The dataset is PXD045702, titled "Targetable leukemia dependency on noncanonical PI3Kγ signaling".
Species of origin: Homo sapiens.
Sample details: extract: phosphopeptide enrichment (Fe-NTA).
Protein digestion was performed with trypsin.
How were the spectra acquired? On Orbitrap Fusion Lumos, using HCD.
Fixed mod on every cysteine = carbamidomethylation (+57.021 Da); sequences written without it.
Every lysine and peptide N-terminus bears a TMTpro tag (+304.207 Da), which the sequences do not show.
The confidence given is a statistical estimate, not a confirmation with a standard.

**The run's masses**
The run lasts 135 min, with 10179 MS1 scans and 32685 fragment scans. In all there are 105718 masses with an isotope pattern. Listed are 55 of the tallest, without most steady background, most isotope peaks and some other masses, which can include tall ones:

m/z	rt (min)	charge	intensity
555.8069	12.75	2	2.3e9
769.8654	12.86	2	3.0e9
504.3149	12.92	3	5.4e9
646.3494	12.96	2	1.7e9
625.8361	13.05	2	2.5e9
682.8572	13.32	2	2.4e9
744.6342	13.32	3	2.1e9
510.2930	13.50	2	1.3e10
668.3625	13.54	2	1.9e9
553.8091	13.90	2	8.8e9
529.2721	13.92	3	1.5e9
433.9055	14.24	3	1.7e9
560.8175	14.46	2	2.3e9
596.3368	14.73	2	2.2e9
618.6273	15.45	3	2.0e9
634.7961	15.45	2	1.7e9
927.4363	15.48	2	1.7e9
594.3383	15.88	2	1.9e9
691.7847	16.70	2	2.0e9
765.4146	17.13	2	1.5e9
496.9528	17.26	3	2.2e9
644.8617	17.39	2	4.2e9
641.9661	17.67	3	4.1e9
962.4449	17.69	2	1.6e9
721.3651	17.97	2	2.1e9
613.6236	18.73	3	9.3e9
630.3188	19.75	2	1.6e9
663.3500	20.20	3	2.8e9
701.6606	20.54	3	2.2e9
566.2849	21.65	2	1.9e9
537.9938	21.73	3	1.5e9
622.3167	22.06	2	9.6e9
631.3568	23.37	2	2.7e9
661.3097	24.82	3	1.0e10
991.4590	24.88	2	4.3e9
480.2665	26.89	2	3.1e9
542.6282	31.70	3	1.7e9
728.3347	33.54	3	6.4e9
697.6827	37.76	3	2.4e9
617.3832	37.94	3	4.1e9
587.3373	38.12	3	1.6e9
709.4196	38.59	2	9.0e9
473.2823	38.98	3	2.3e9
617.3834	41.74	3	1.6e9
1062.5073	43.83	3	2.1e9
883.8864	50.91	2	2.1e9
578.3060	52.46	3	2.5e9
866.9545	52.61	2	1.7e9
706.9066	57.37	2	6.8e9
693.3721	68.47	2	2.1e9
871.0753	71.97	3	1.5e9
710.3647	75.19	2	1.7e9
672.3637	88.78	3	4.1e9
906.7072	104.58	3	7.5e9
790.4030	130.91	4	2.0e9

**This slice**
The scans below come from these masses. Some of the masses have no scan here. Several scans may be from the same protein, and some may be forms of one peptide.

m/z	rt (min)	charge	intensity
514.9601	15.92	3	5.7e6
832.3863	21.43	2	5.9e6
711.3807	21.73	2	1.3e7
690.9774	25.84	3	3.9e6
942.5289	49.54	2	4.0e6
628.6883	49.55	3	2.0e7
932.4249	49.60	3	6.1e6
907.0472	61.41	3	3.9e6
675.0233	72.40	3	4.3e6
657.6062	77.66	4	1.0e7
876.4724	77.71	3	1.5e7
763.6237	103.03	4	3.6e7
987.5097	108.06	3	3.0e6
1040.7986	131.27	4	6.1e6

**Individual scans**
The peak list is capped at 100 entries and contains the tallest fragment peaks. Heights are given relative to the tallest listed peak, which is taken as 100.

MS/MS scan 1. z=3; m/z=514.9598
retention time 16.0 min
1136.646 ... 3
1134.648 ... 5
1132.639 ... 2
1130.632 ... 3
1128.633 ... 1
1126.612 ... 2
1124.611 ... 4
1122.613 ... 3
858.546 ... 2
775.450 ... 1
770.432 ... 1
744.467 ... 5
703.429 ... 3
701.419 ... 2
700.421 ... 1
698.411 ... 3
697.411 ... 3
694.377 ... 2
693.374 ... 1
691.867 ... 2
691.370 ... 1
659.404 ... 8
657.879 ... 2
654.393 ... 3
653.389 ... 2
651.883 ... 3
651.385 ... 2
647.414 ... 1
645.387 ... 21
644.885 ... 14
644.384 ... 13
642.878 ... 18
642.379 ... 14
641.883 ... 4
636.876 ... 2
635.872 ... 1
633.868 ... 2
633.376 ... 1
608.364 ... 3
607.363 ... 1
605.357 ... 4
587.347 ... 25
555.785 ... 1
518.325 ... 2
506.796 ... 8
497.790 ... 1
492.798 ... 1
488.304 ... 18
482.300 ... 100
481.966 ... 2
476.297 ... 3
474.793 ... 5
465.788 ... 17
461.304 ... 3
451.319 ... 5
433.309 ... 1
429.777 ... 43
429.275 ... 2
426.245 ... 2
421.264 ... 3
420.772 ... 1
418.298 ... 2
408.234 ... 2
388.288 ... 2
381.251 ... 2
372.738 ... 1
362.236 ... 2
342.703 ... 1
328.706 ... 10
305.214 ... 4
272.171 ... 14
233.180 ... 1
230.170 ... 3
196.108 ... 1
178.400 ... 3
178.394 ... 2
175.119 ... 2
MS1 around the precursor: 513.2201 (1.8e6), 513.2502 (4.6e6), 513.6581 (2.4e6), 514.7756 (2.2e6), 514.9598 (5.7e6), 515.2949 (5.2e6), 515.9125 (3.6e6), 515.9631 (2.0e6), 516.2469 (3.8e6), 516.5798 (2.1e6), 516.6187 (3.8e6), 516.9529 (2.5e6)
Explained peaks:
451.319: y1 +K
381.251: y4 2+ +PGR
858.546: y5 +P
429.777: y5 2+
362.236: b1 +G
461.304: b2 +V
518.325: b3 +G
647.414: y3-NH3
744.467: y4-NH3
372.738: y4-NH3 2+
421.264: y5-NH3 2+
492.798: y7-H3PO4 2+
587.347: b4-H3PO4
497.790: b8-H3PO4 2+
433.309: a2
482.300: parent-H3PO4 3+
408.234: internal PPGR
305.214: intact tag
Leading candidate: GVGS(+79.97)PPGRK - 99%
From: Histone-lysine N-methyltransferase NSD2 (NSD2, O96028)

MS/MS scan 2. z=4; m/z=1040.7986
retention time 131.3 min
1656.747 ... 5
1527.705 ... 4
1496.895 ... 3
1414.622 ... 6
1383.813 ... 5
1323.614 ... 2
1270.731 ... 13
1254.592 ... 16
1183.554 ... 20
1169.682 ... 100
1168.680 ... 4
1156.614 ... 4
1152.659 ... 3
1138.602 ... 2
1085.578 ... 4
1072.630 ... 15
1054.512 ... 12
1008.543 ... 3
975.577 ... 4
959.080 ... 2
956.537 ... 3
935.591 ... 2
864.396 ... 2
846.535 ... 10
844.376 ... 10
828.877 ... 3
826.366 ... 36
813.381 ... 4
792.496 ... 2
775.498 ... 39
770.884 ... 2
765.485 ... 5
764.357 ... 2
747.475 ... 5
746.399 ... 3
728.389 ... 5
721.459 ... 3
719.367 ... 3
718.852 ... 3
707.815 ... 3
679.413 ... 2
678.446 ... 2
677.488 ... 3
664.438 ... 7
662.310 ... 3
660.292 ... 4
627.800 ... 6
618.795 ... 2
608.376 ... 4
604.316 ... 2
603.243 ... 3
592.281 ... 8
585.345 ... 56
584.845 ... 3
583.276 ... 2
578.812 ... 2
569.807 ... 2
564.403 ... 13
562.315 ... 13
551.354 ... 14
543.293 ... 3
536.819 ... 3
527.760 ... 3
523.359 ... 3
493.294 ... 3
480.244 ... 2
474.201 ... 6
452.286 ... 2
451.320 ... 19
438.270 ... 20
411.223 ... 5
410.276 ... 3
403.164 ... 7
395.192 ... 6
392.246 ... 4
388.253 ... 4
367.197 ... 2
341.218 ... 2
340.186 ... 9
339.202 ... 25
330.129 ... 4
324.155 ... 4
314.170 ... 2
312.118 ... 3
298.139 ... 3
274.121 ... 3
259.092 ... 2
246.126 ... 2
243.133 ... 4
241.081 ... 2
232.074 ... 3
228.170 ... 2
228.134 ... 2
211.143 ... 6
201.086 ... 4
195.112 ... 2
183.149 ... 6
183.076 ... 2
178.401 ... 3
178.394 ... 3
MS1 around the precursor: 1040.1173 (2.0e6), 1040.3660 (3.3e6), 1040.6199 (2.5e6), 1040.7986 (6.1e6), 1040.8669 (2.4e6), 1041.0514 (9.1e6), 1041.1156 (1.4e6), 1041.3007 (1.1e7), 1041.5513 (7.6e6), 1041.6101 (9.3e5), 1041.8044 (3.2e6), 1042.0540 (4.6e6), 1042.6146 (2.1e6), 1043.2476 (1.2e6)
Explained peaks:
451.320: y1 +K
564.403: y2 +L
678.446: y3 +N
775.498: y4 +P
388.253: y4 2+
846.535: y5 +A
975.577: y6 +E
1072.630: y7 +P
536.819: y7 2+
1169.682: y8 +P
585.345: y8 2+
1270.731: y9 +T
1383.813: y10 +L
1496.895: y11 +I
392.246: b1 +S
493.294: b2 +T
660.292: b3 +S(+79.97)
844.376: b5 +PS
1054.512: b7 +PL
1183.554: b8 +E
1254.592: b9 +A
1414.622: b10 +C
1527.705: b11 +L
1656.747: b12 +E
959.080: y15-NH3 2+
562.315: b3-H3PO4
746.399: b5-H3PO4
826.366: b5-H2O
956.537: b7-H3PO4
1085.578: b8-H3PO4
1156.614: b9-H3PO4
183.076: internal EA-H2O
183.149: internal PL-CO
195.112: internal PP
201.086: internal EA
211.143: internal PL
228.134: internal QV
232.074: internal AC
241.081: internal EE-H2O
243.133: internal LE
246.126: internal CL-CO
259.092: internal EE
274.121: internal CL
298.139: internal PEA
312.118: internal EAE-H2O
314.170: internal LEA
324.155: internal PPE
330.129: internal EAE
339.202: internal PLQ
340.186: internal PLE
341.218: internal LQV
395.192: internal PPEA
403.164: internal CLE
411.223: internal PLEA
438.270: internal PLQV
452.286: internal LPLQ
474.201: internal LEAC
551.354: internal PLQVI
664.438: internal PLQVIL
Leading candidate: STS(+79.97)PSPLEACLEAEEAGLPLQVILTPPEAPNLK - 98%
From: ETS domain-containing protein Elk-1 (ELK1, P19419)

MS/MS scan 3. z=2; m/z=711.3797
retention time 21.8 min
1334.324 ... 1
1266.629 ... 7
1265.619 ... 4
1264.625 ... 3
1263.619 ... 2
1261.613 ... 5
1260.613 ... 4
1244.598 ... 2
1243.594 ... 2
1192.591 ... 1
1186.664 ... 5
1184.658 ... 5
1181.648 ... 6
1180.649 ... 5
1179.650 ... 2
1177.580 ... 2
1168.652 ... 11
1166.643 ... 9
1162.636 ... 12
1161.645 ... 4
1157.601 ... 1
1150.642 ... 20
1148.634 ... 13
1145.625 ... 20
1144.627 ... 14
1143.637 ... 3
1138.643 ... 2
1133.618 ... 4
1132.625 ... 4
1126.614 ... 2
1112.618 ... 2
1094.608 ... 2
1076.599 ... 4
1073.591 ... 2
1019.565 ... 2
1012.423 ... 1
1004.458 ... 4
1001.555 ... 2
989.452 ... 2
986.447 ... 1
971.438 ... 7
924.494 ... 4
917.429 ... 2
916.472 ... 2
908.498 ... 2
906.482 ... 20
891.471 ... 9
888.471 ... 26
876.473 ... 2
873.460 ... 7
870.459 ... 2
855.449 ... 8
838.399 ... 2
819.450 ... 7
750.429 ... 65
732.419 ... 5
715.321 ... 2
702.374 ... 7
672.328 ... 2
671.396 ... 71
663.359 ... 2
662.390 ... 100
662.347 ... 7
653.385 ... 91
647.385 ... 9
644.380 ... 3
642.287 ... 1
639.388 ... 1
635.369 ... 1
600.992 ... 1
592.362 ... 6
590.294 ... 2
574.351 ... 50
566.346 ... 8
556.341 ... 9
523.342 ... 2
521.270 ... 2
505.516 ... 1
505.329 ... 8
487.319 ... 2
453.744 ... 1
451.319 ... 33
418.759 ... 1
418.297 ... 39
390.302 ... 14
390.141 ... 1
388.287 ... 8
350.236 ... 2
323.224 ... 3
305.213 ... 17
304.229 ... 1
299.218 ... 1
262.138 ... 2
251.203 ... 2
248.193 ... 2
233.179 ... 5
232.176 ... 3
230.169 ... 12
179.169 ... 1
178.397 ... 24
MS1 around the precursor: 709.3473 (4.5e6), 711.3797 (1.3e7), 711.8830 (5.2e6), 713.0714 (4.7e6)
Explained peaks:
451.319: y1 +K
566.346: y2 +D
750.429: y4 +PS
917.429: y5 +S(+79.97)
1004.458: y6 +S
418.297: b1 +I
505.329: b2 +S
672.328: b3 +S(+79.97)
971.438: b6 +PSD
635.369: y3-H2O
732.419: y4-H2O
819.450: y5-H3PO4
906.482: y6-H3PO4
986.447: y6-H2O
453.744: y6-H3PO4 2+
487.319: b2-H2O
574.351: b3-H3PO4
838.399: b5-H2O
873.460: b6-H3PO4
390.302: a1
662.390: parent-H3PO4 2+
702.374: parent-H2O 2+
305.213: intact tag
Leading candidate: ISS(+79.97)PSDK - 99%
From: Histone-lysine N-methyltransferase NSD2 (NSD2, O96028)

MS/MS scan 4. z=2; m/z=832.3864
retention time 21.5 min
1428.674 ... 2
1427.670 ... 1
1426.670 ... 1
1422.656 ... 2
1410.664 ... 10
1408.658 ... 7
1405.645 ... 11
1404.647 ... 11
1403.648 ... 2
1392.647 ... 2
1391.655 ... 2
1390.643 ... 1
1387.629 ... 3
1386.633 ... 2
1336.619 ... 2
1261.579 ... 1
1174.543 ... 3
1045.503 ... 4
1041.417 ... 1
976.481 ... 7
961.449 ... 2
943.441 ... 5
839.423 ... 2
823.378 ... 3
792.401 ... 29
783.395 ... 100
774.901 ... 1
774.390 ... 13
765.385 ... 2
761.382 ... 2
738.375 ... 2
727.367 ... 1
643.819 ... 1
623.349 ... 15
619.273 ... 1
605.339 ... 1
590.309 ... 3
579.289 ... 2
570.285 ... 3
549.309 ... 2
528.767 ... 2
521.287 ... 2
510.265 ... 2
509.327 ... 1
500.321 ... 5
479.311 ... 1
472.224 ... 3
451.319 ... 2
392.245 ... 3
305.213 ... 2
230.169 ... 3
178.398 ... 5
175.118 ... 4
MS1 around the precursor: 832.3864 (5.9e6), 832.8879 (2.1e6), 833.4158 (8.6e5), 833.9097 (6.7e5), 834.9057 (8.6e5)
Explained peaks:
175.118: y1 +R
510.265: y4 +TFS
623.349: y5 +L
738.375: y6 +D
839.423: y7 +T
976.481: y8 +H
392.245: b1 +S
521.287: b2 +E
1041.417: b6
605.339: y5-H2O
1045.503: y9-H3PO4
1174.543: y10-H3PO4
590.309: b3-H3PO4
727.367: b4-H3PO4
943.441: b6-H3PO4
472.224: b6-H3PO4 2+
528.767: b7-H3PO4 2+
579.289: b8-H3PO4 2+
619.273: b8-H2O 2+
783.395: parent-H3PO4 2+
823.378: parent-H2O 2+
305.213: intact tag
Leading candidate: SES(+79.97)HTDLTFSR - 99%
From: NF-kappa-B-repressing factor (NKRF, O15226)

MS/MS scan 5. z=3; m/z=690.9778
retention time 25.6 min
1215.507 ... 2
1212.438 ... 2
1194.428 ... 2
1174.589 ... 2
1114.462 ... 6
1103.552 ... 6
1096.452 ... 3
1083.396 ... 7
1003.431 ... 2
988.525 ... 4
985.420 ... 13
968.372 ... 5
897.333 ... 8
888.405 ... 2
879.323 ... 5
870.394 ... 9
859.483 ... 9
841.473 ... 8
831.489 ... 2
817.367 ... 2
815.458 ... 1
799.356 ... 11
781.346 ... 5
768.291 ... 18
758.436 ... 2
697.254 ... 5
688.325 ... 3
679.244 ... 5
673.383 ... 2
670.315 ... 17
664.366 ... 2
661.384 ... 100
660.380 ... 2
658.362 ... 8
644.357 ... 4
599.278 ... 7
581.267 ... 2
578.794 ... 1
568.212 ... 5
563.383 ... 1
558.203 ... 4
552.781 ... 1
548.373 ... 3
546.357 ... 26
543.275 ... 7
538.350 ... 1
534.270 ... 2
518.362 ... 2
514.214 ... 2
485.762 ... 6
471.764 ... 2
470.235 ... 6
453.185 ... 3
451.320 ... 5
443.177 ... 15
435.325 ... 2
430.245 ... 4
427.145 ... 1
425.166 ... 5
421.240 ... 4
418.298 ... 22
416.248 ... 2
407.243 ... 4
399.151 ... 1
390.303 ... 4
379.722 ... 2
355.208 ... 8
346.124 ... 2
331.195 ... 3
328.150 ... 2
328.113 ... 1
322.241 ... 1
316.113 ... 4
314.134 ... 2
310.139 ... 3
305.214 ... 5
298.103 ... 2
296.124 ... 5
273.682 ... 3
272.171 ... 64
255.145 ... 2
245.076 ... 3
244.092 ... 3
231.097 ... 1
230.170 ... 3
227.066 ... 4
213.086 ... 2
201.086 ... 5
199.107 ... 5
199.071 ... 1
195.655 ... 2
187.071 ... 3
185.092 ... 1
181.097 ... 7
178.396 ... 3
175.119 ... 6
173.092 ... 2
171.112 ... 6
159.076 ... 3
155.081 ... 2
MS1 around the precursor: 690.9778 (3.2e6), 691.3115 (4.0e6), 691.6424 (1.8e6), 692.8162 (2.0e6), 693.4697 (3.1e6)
Explained peaks:
175.119: y1 +R
272.171: y2 +P
453.185: y3 +T(+79.97)
568.212: y4 +D
697.254: y5 +E
768.291: y6 +A
897.333: y7 +E
968.372: y8 +A
1083.396: y9 +D
1212.438: y10 +E
418.298: b1 +I
546.357: b2 +Q
661.384: b3 +D
758.436: b4 +P
859.483: b5 +T
988.525: b6 +E
1103.552: b7 +D
1174.589: b8 +A
255.145: y2-NH3
355.208: y3-H3PO4
470.235: y4-H3PO4
599.278: y5-H3PO4
679.244: y5-H2O
670.315: y6-H3PO4
799.356: y7-H3PO4
879.323: y7-H2O
870.394: y8-H3PO4
985.420: y9-H3PO4
1114.462: y10-H3PO4
1194.428: y10-H2O
1215.507: y11-H3PO4
644.357: b3-NH3
841.473: b5-H2O
390.303: a1
518.362: a2
831.489: a5
159.076: internal DA-CO
171.112: internal PT-CO
173.092: internal AE-CO
181.097: internal PT-H2O
185.092: internal DP-CO
187.071: internal DA
199.107: internal PT
201.086: internal AE
213.086: internal DP
227.066: internal ED-H2O
231.097: internal TE
244.092: internal QD
245.076: internal ED
296.124: internal DPT-H2O
298.103: internal EDA-H2O
310.139: internal PTE-H2O
314.134: internal DPT
316.113: internal EDA
328.113: internal TED-H2O
328.150: internal PTE
346.124: internal TED
443.177: internal DPTE
514.214: internal PTEDA
305.214: intact tag
Leading candidate: IQDPTEDAEAEDT(+79.97)PR - 99%
From: Histone-lysine N-methyltransferase NSD2 (NSD2, O96028)

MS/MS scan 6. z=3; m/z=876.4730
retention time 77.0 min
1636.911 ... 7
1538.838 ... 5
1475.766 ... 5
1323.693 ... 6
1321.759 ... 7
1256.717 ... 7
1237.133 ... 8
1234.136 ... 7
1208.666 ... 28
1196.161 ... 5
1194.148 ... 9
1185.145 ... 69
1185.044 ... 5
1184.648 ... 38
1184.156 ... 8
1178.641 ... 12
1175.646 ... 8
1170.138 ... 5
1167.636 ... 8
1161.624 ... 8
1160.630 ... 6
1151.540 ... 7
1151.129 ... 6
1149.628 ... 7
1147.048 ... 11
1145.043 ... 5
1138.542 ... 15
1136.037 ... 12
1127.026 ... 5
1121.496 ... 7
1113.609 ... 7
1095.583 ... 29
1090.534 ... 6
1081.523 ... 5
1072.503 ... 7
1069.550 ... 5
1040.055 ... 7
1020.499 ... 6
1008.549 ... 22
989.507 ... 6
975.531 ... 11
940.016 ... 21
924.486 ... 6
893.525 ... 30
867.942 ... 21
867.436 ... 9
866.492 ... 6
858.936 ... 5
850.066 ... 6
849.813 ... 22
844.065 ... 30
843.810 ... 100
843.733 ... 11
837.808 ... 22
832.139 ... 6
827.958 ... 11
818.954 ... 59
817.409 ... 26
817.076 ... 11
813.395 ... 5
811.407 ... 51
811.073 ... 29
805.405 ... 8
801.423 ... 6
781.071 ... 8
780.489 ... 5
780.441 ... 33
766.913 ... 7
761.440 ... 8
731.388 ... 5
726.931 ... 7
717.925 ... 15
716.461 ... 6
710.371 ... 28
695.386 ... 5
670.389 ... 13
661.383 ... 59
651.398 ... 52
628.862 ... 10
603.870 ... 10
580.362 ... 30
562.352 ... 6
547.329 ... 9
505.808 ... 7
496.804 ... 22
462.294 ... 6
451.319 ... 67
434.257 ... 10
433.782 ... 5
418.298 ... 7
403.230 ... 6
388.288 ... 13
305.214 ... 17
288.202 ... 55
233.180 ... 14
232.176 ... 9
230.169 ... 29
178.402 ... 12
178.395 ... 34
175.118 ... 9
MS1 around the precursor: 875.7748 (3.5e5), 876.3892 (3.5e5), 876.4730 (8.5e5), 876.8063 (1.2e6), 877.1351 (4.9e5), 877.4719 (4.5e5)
Explained peaks:
451.319: y1 +K
580.362: y2 +E
651.398: y3 +A
780.441: y4 +E
893.525: y5 +L
1008.549: y6 +D
1095.583: y7 +S
1208.666: y8 +L
1323.693: y9 +D
434.257: b1 +E
433.782: b2 2+ +K
462.294: b3 2+ +G
710.371: b7 2+
766.913: b8 2+ +L
867.942: b10 2+ +SD
924.486: b11 2+ +L
562.352: y2-H2O
496.804: b4-H3PO4 2+
547.329: b5-H3PO4 2+
603.870: b6-H3PO4 2+
1321.759: b7-H3PO4
661.383: b7-H3PO4 2+
717.925: b8-H3PO4 2+
761.440: b9-H3PO4 2+
801.423: b9-H2O 2+
1636.911: b10-H3PO4
818.954: b10-H3PO4 2+
858.936: b10-H2O 2+
940.016: b12-H3PO4 2+
975.531: b13-H3PO4 2+
1040.055: b14-H3PO4 2+
843.810: parent-H3PO4 3+
305.214: intact tag
Leading candidate: EKGS(+79.97)TLDLSDLEAEK - 85%; alternatively EKGST(+79.97)LDLSDLEAEK - 10%
From: Stearoyl-CoA desaturase (SCD, O00767)

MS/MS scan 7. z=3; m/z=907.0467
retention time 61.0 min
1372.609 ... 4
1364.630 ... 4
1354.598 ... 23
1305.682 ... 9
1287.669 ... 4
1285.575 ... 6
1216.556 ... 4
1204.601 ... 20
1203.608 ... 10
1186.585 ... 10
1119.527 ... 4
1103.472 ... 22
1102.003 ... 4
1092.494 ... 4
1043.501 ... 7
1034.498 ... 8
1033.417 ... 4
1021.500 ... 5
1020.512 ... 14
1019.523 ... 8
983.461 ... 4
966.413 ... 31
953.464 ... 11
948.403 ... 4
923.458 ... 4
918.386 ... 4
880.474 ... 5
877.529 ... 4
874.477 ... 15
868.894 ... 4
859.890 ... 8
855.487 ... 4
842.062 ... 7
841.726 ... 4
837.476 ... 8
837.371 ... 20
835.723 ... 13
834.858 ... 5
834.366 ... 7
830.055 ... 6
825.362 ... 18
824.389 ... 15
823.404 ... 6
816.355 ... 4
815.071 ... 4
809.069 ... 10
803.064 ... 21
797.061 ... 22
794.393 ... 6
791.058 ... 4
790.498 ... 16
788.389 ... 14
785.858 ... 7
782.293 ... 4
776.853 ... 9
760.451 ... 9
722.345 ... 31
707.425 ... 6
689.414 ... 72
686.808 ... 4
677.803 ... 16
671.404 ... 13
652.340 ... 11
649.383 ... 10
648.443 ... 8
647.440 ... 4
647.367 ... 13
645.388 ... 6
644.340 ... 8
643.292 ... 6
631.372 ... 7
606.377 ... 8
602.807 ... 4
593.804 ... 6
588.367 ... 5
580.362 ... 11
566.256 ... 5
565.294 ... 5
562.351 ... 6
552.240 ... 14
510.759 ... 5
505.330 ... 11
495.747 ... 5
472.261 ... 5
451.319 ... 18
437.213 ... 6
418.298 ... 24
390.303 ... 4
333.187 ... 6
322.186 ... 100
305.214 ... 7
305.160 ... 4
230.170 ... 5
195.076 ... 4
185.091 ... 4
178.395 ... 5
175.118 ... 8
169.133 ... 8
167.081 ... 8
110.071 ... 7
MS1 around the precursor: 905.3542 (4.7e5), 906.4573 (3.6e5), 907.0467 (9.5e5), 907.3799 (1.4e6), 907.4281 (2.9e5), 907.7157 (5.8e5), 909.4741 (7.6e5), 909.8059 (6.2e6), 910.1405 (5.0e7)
Explained peaks:
175.118: y1 +R
322.186: y2 +F
437.213: y3 +D
566.256: y4 +E
722.345: y6 +GV
837.371: y7 +D
966.413: y8 +E
1103.472: y9 +H
552.240: y9 2+
1216.556: y10 +L
418.298: b1 +L
505.330: b2 +S
606.377: b3 +T
305.160: y2-NH3
948.403: y8-H2O
1285.575: y11-H3PO4
643.292: y11-H3PO4 2+
1372.609: y12-H3PO4
686.808: y12-H3PO4 2+
785.858: y14-H3PO4 2+
588.367: b3-H2O
689.414: b4-H3PO4
953.464: b6-H3PO4
390.303: a1
110.071: immonium H
305.214: intact tag
Leading candidate: LSTT(+79.97)PS(+79.97)PTSS(+79.97)LHEDGVEDFR - 95%
From: TOX high mobility group box family member 4 (TOX4, O94842)

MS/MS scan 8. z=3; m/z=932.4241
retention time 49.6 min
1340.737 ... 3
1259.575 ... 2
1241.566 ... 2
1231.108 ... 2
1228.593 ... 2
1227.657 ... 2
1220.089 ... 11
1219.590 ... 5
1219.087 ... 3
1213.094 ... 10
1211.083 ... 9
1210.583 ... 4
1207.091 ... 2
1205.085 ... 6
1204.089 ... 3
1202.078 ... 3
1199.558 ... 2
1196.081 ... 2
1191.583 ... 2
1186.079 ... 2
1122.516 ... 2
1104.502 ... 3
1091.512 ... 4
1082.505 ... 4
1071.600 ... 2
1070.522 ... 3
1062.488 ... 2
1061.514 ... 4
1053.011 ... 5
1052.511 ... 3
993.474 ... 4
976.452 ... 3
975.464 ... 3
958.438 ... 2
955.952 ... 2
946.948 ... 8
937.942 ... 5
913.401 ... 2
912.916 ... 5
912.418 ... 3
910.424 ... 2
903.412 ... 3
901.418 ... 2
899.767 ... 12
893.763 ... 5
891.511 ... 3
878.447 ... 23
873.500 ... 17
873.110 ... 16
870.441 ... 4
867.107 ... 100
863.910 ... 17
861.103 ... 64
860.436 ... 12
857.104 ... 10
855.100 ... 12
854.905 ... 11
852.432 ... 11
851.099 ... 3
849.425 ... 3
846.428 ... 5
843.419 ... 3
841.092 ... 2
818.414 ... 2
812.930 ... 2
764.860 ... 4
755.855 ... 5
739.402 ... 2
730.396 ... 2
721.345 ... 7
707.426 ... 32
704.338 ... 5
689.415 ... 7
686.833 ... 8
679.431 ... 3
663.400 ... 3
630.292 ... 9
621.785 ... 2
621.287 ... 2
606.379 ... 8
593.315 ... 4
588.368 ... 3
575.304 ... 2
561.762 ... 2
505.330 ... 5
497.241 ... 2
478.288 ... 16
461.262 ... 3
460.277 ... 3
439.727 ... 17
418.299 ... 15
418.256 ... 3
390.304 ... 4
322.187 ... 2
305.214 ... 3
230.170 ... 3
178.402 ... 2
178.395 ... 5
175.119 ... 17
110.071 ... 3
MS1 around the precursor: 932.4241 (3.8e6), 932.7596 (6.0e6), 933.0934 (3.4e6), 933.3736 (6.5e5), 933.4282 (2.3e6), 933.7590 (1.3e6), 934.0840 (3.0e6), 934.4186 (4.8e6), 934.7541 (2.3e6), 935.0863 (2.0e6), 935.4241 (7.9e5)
Compared with scan 7, this peptide measures about 76.13 Da heavier. Shared peaks include that scan's b1, b2, b3 and y1.
Explained peaks:
175.119: y1 +R
478.288: y3 +FR
593.315: y4 +D
878.447: y7 +GVE
439.727: y7 2+
993.474: y8 +D
497.241: y8 2+
1122.516: y9 +E
561.762: y9 2+
1259.575: y10 +H
630.292: y10 2+
686.833: y11 2+ +L
418.299: b1 +L
505.330: b2 +S
606.379: b3 +T
707.426: b4 +T
460.277: y3-H2O
461.262: y3-NH3
575.304: y4-H2O
860.436: y7-H2O
975.464: y8-H2O
976.452: y8-NH3
1104.502: y9-H2O
1241.566: y10-H2O
621.287: y10-H2O 2+
721.345: y12-H3PO4 2+
764.860: y13-H3PO4 2+
863.910: y15-H3PO4 2+
588.368: b3-H2O
689.415: b4-H2O
873.500: b6-H3PO4
1071.600: b8-H3PO4
910.424: b14-H3PO4 2+
390.304: a1
679.431: a4
899.767: parent-H3PO4 3+
110.071: immonium H
305.214: intact tag
621.785: y10-H2O 2+ M+1
Leading candidate: LSTTPS(+79.97)PTSS(+79.97)LHEDGVEDFRR - 80%; alternatively LSTTPSPT(+79.97)SS(+79.97)LHEDGVEDFRR - 5%; alternatively LSTTPS(+79.97)PTS(+79.97)SLHEDGVEDFRR - 5%
From: TOX high mobility group box family member 4 (TOX4, O94842)

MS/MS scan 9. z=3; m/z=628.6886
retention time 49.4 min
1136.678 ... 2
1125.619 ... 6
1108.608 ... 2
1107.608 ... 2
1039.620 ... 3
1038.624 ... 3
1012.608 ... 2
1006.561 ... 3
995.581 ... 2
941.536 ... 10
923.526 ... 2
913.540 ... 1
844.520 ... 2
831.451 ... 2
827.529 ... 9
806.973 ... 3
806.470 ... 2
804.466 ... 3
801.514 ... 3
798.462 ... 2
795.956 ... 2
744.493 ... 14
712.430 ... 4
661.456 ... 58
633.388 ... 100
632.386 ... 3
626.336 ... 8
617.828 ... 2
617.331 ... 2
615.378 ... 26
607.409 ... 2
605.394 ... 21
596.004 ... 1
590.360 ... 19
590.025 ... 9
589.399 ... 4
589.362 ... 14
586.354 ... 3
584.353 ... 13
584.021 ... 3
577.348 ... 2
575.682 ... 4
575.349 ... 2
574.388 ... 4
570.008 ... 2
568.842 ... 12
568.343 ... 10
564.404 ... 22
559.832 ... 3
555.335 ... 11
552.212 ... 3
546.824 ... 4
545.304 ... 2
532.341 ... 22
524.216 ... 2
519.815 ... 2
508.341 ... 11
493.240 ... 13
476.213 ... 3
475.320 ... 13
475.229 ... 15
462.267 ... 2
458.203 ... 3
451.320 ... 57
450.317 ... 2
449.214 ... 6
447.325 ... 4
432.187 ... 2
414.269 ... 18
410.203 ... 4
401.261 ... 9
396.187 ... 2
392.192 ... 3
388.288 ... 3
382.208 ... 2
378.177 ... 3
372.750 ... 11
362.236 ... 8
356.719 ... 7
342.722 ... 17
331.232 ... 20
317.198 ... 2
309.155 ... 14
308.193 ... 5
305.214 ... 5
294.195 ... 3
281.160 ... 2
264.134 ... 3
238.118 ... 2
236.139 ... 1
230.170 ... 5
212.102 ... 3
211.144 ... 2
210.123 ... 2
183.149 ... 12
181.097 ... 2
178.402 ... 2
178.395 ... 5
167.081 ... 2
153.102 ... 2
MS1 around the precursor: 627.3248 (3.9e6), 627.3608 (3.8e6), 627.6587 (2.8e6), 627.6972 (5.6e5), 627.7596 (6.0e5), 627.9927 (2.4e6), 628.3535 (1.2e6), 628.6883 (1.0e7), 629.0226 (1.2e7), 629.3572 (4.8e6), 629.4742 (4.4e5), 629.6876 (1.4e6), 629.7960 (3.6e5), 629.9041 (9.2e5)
Explained peaks:
451.320: y1 +K
564.404: y2 +I
661.456: y3 +P
331.232: y3 2+
626.336: y8 2+
362.236: b1 +G
475.320: b2 +I
532.341: b3 +G
633.388: b4 +T
941.536: b7 +PPN
744.493: y4-H3PO4
372.750: y4-H3PO4 2+
577.348: y8-H3PO4 2+
617.331: y8-H2O 2+
617.828: y8-NH3 2+
615.378: b4-H2O
712.430: b5-H2O
923.526: b7-H2O
1125.619: b9-H3PO4
447.325: a2
605.394: a4
913.540: a7
183.149: internal PI-CO
211.144: internal PI
212.102: internal PN
309.155: internal PPN
410.203: internal TPPN
305.214: intact tag
Leading candidate: GIGTPPNTT(+79.97)PIK - 98%
From: Histone-lysine N-methyltransferase NSD2 (NSD2, O96028)

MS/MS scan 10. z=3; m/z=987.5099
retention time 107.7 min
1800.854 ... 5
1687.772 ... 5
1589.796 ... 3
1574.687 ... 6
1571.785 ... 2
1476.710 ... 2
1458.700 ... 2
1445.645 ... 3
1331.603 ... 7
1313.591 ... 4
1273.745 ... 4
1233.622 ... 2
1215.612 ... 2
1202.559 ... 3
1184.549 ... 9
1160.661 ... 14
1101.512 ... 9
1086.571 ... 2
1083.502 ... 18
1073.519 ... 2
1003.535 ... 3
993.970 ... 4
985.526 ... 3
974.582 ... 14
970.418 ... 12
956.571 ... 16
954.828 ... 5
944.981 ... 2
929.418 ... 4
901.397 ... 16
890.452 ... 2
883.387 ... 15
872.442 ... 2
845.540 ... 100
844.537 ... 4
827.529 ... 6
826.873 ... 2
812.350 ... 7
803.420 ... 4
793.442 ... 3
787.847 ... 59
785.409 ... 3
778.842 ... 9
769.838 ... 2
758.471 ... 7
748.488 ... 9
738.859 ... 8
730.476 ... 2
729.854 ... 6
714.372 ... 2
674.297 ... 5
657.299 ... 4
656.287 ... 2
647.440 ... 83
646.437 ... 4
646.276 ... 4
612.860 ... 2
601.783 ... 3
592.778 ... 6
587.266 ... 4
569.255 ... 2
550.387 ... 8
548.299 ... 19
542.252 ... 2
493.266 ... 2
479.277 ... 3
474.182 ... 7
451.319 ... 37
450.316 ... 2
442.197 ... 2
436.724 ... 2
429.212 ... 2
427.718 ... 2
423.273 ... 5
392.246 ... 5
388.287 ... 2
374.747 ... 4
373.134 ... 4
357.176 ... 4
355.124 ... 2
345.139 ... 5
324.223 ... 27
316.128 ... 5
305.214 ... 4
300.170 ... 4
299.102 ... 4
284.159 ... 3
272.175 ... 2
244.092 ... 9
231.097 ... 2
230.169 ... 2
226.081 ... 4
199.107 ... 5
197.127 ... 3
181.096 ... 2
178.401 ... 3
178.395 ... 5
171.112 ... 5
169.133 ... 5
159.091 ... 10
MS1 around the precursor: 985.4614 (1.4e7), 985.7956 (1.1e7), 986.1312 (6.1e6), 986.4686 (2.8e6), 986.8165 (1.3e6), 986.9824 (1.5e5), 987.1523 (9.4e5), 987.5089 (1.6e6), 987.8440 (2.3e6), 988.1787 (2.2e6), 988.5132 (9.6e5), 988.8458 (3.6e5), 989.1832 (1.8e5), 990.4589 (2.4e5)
Explained peaks:
451.319: y1 +K
550.387: y2 +V
647.440: y3 +P
324.223: y3 2+
748.488: y4 +T
374.747: y4 2+
845.540: y5 +P
423.273: y5 2+
974.582: y6 +E
1160.661: y7 +W
1273.745: y8 +L
392.246: b1 +S
479.277: b2 +S
646.276: b3 +S(+79.97)
901.397: b6 +PSA
1101.512: b8 +SL
1202.559: b9 +T
1331.603: b10 +E
1445.645: b11 +N
1574.687: b12 +E
1687.772: b13 +L
1800.854: b14 +L
730.476: y4-H2O
827.529: y5-H2O
956.571: y6-H2O
548.299: b3-H3PO4
812.350: b5-H2O
803.420: b6-H3PO4
883.387: b6-H2O
890.452: b7-H3PO4
970.418: b7-H2O
1003.535: b8-H3PO4
1083.502: b8-H2O
1184.549: b9-H2O
1233.622: b10-H3PO4
1313.591: b10-H2O
1476.710: b12-H3PO4
1589.796: b13-H3PO4
1073.519: a8
169.133: internal PV-CO
171.112: internal PT-CO
181.096: internal PT-H2O
197.127: internal PV
199.107: internal PT
226.081: internal EN-H2O
231.097: internal TE
244.092: internal EN
272.175: internal LW-CO
300.170: internal LW
316.128: internal WE
345.139: internal TEN
355.124: internal ENE-H2O
357.176: internal NEL
373.134: internal ENE
429.212: internal LWE
474.182: internal TENE
159.091: immonium W
305.214: intact tag
Leading candidate: SSS(+79.97)PSASLTENELLWEPTPVK - 98%
From: a variant or close relative of Histone-lysine N-methyltransferase NSD2 (NSD2, O96028)

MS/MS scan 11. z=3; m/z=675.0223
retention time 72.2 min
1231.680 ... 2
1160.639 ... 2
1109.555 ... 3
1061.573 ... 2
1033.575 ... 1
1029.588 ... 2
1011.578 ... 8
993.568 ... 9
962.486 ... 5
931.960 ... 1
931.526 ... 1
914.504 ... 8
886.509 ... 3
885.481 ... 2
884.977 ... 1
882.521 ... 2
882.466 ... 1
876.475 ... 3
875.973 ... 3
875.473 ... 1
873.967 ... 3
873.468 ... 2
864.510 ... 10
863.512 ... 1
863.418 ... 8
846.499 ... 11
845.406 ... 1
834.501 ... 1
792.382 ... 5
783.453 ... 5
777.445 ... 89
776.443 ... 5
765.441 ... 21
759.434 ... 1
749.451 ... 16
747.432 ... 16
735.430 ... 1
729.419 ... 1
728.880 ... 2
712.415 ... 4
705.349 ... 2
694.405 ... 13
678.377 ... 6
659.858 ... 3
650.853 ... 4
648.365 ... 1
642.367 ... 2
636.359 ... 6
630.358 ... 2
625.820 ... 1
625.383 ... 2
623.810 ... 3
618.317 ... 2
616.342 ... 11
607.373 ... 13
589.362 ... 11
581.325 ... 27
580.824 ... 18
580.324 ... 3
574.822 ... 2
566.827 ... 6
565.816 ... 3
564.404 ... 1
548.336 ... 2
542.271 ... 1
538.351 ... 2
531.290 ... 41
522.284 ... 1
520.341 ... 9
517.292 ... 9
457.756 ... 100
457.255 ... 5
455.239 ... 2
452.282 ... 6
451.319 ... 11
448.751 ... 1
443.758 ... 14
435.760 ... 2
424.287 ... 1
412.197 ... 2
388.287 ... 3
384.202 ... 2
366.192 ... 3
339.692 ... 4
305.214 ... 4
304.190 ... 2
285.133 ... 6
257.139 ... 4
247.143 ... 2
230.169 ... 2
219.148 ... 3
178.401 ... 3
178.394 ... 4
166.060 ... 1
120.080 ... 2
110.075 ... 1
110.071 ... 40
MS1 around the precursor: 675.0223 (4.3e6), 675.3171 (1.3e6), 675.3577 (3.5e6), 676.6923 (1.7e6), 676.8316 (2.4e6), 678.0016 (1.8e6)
Explained peaks:
451.319: y1 +K
618.317: y2 +S(+79.97)
705.349: y3 +S
792.382: y4 +S
863.418: y5 +A
962.486: y6 +V
1109.555: y7 +F
623.810: y8 2+ +H
452.282: b1 +F
581.325: b2 +E
678.377: b3 +P
777.445: b4 +V
914.504: b5 +H
457.756: b5 2+
1061.573: b6 +F
531.290: b6 2+
1160.639: b7 +V
580.824: b7 2+
1231.680: b8 +A
616.342: b8 2+
659.858: b9 2+ +S
520.341: y2-H3PO4
607.373: y3-H3PO4
304.190: y3-H3PO4 2+
694.405: y4-H3PO4
765.441: y5-H3PO4
845.406: y5-H2O
864.510: y6-H3PO4
1011.578: y7-H3PO4
574.822: y8-H3PO4 2+
759.434: b4-H2O
448.751: b5-H2O 2+
522.284: b6-H2O 2+
650.853: b9-H2O 2+
424.287: a1
749.451: a4
886.509: a5
1033.575: a6
642.367: parent-H3PO4 3+
219.148: internal FV-CO
247.143: internal FV
257.139: internal HF-CO
285.133: internal HF
384.202: internal VHF
455.239: internal HFVA
580.324: internal PVHFV
110.071: immonium H
120.080: immonium F
305.214: intact tag
Leading candidate: FEPVHFVASSS(+79.97)K - 80%; alternatively FEPVHFVASS(+79.97)SK - 20%
From: NF-kappa-B-repressing factor (NKRF, O15226)

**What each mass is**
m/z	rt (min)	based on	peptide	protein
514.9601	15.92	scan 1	GVGS(+79.97)PPGRK	NSD2
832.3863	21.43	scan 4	SES(+79.97)HTDLTFSR	NKRF
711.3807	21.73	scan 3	ISS(+79.97)PSDK	NSD2
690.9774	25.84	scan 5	IQDPTEDAEAEDT(+79.97)PR	NSD2
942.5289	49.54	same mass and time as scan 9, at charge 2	GIGTPPNTT(+79.97)PIK	NSD2
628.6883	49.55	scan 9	GIGTPPNTT(+79.97)PIK	NSD2
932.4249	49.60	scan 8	LSTTPS(+79.97)PTSS(+79.97)LHEDGVEDFRR (site uncertain)	TOX4
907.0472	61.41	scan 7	LSTT(+79.97)PS(+79.97)PTSS(+79.97)LHEDGVEDFR	TOX4
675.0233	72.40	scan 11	FEPVHFVASSS(+79.97)K (site uncertain)	NKRF
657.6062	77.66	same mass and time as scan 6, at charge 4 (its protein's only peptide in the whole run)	EKGS(+79.97)TLDLSDLEAEK (site uncertain)	SCD (rests on one peptide)
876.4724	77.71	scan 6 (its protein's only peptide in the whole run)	EKGS(+79.97)TLDLSDLEAEK (site uncertain)	SCD (rests on one peptide)
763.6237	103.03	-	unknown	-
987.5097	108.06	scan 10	SSS(+79.97)PSASLTENELLWEPTPVK	a variant or close relative of NSD2
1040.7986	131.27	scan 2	STS(+79.97)PSPLEACLEAEEAGLPLQVILTPPEAPNLK	ELK1

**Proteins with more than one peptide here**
- Scans 1, 3, 5, 9 and 10: 5 peptides of Histone-lysine N-methyltransferase NSD2 (NSD2, O96028) or of its close relatives.
- Scans 4 and 11: 2 peptides of NF-kappa-B-repressing factor (NKRF, O15226). These scans cover residues 57-68 and 616-626 of its 690 residues.
- Scans 7 and 8: 2 peptides of TOX high mobility group box family member 4 (TOX4, O94842). These scans cover residues 173-193 of its 621 residues.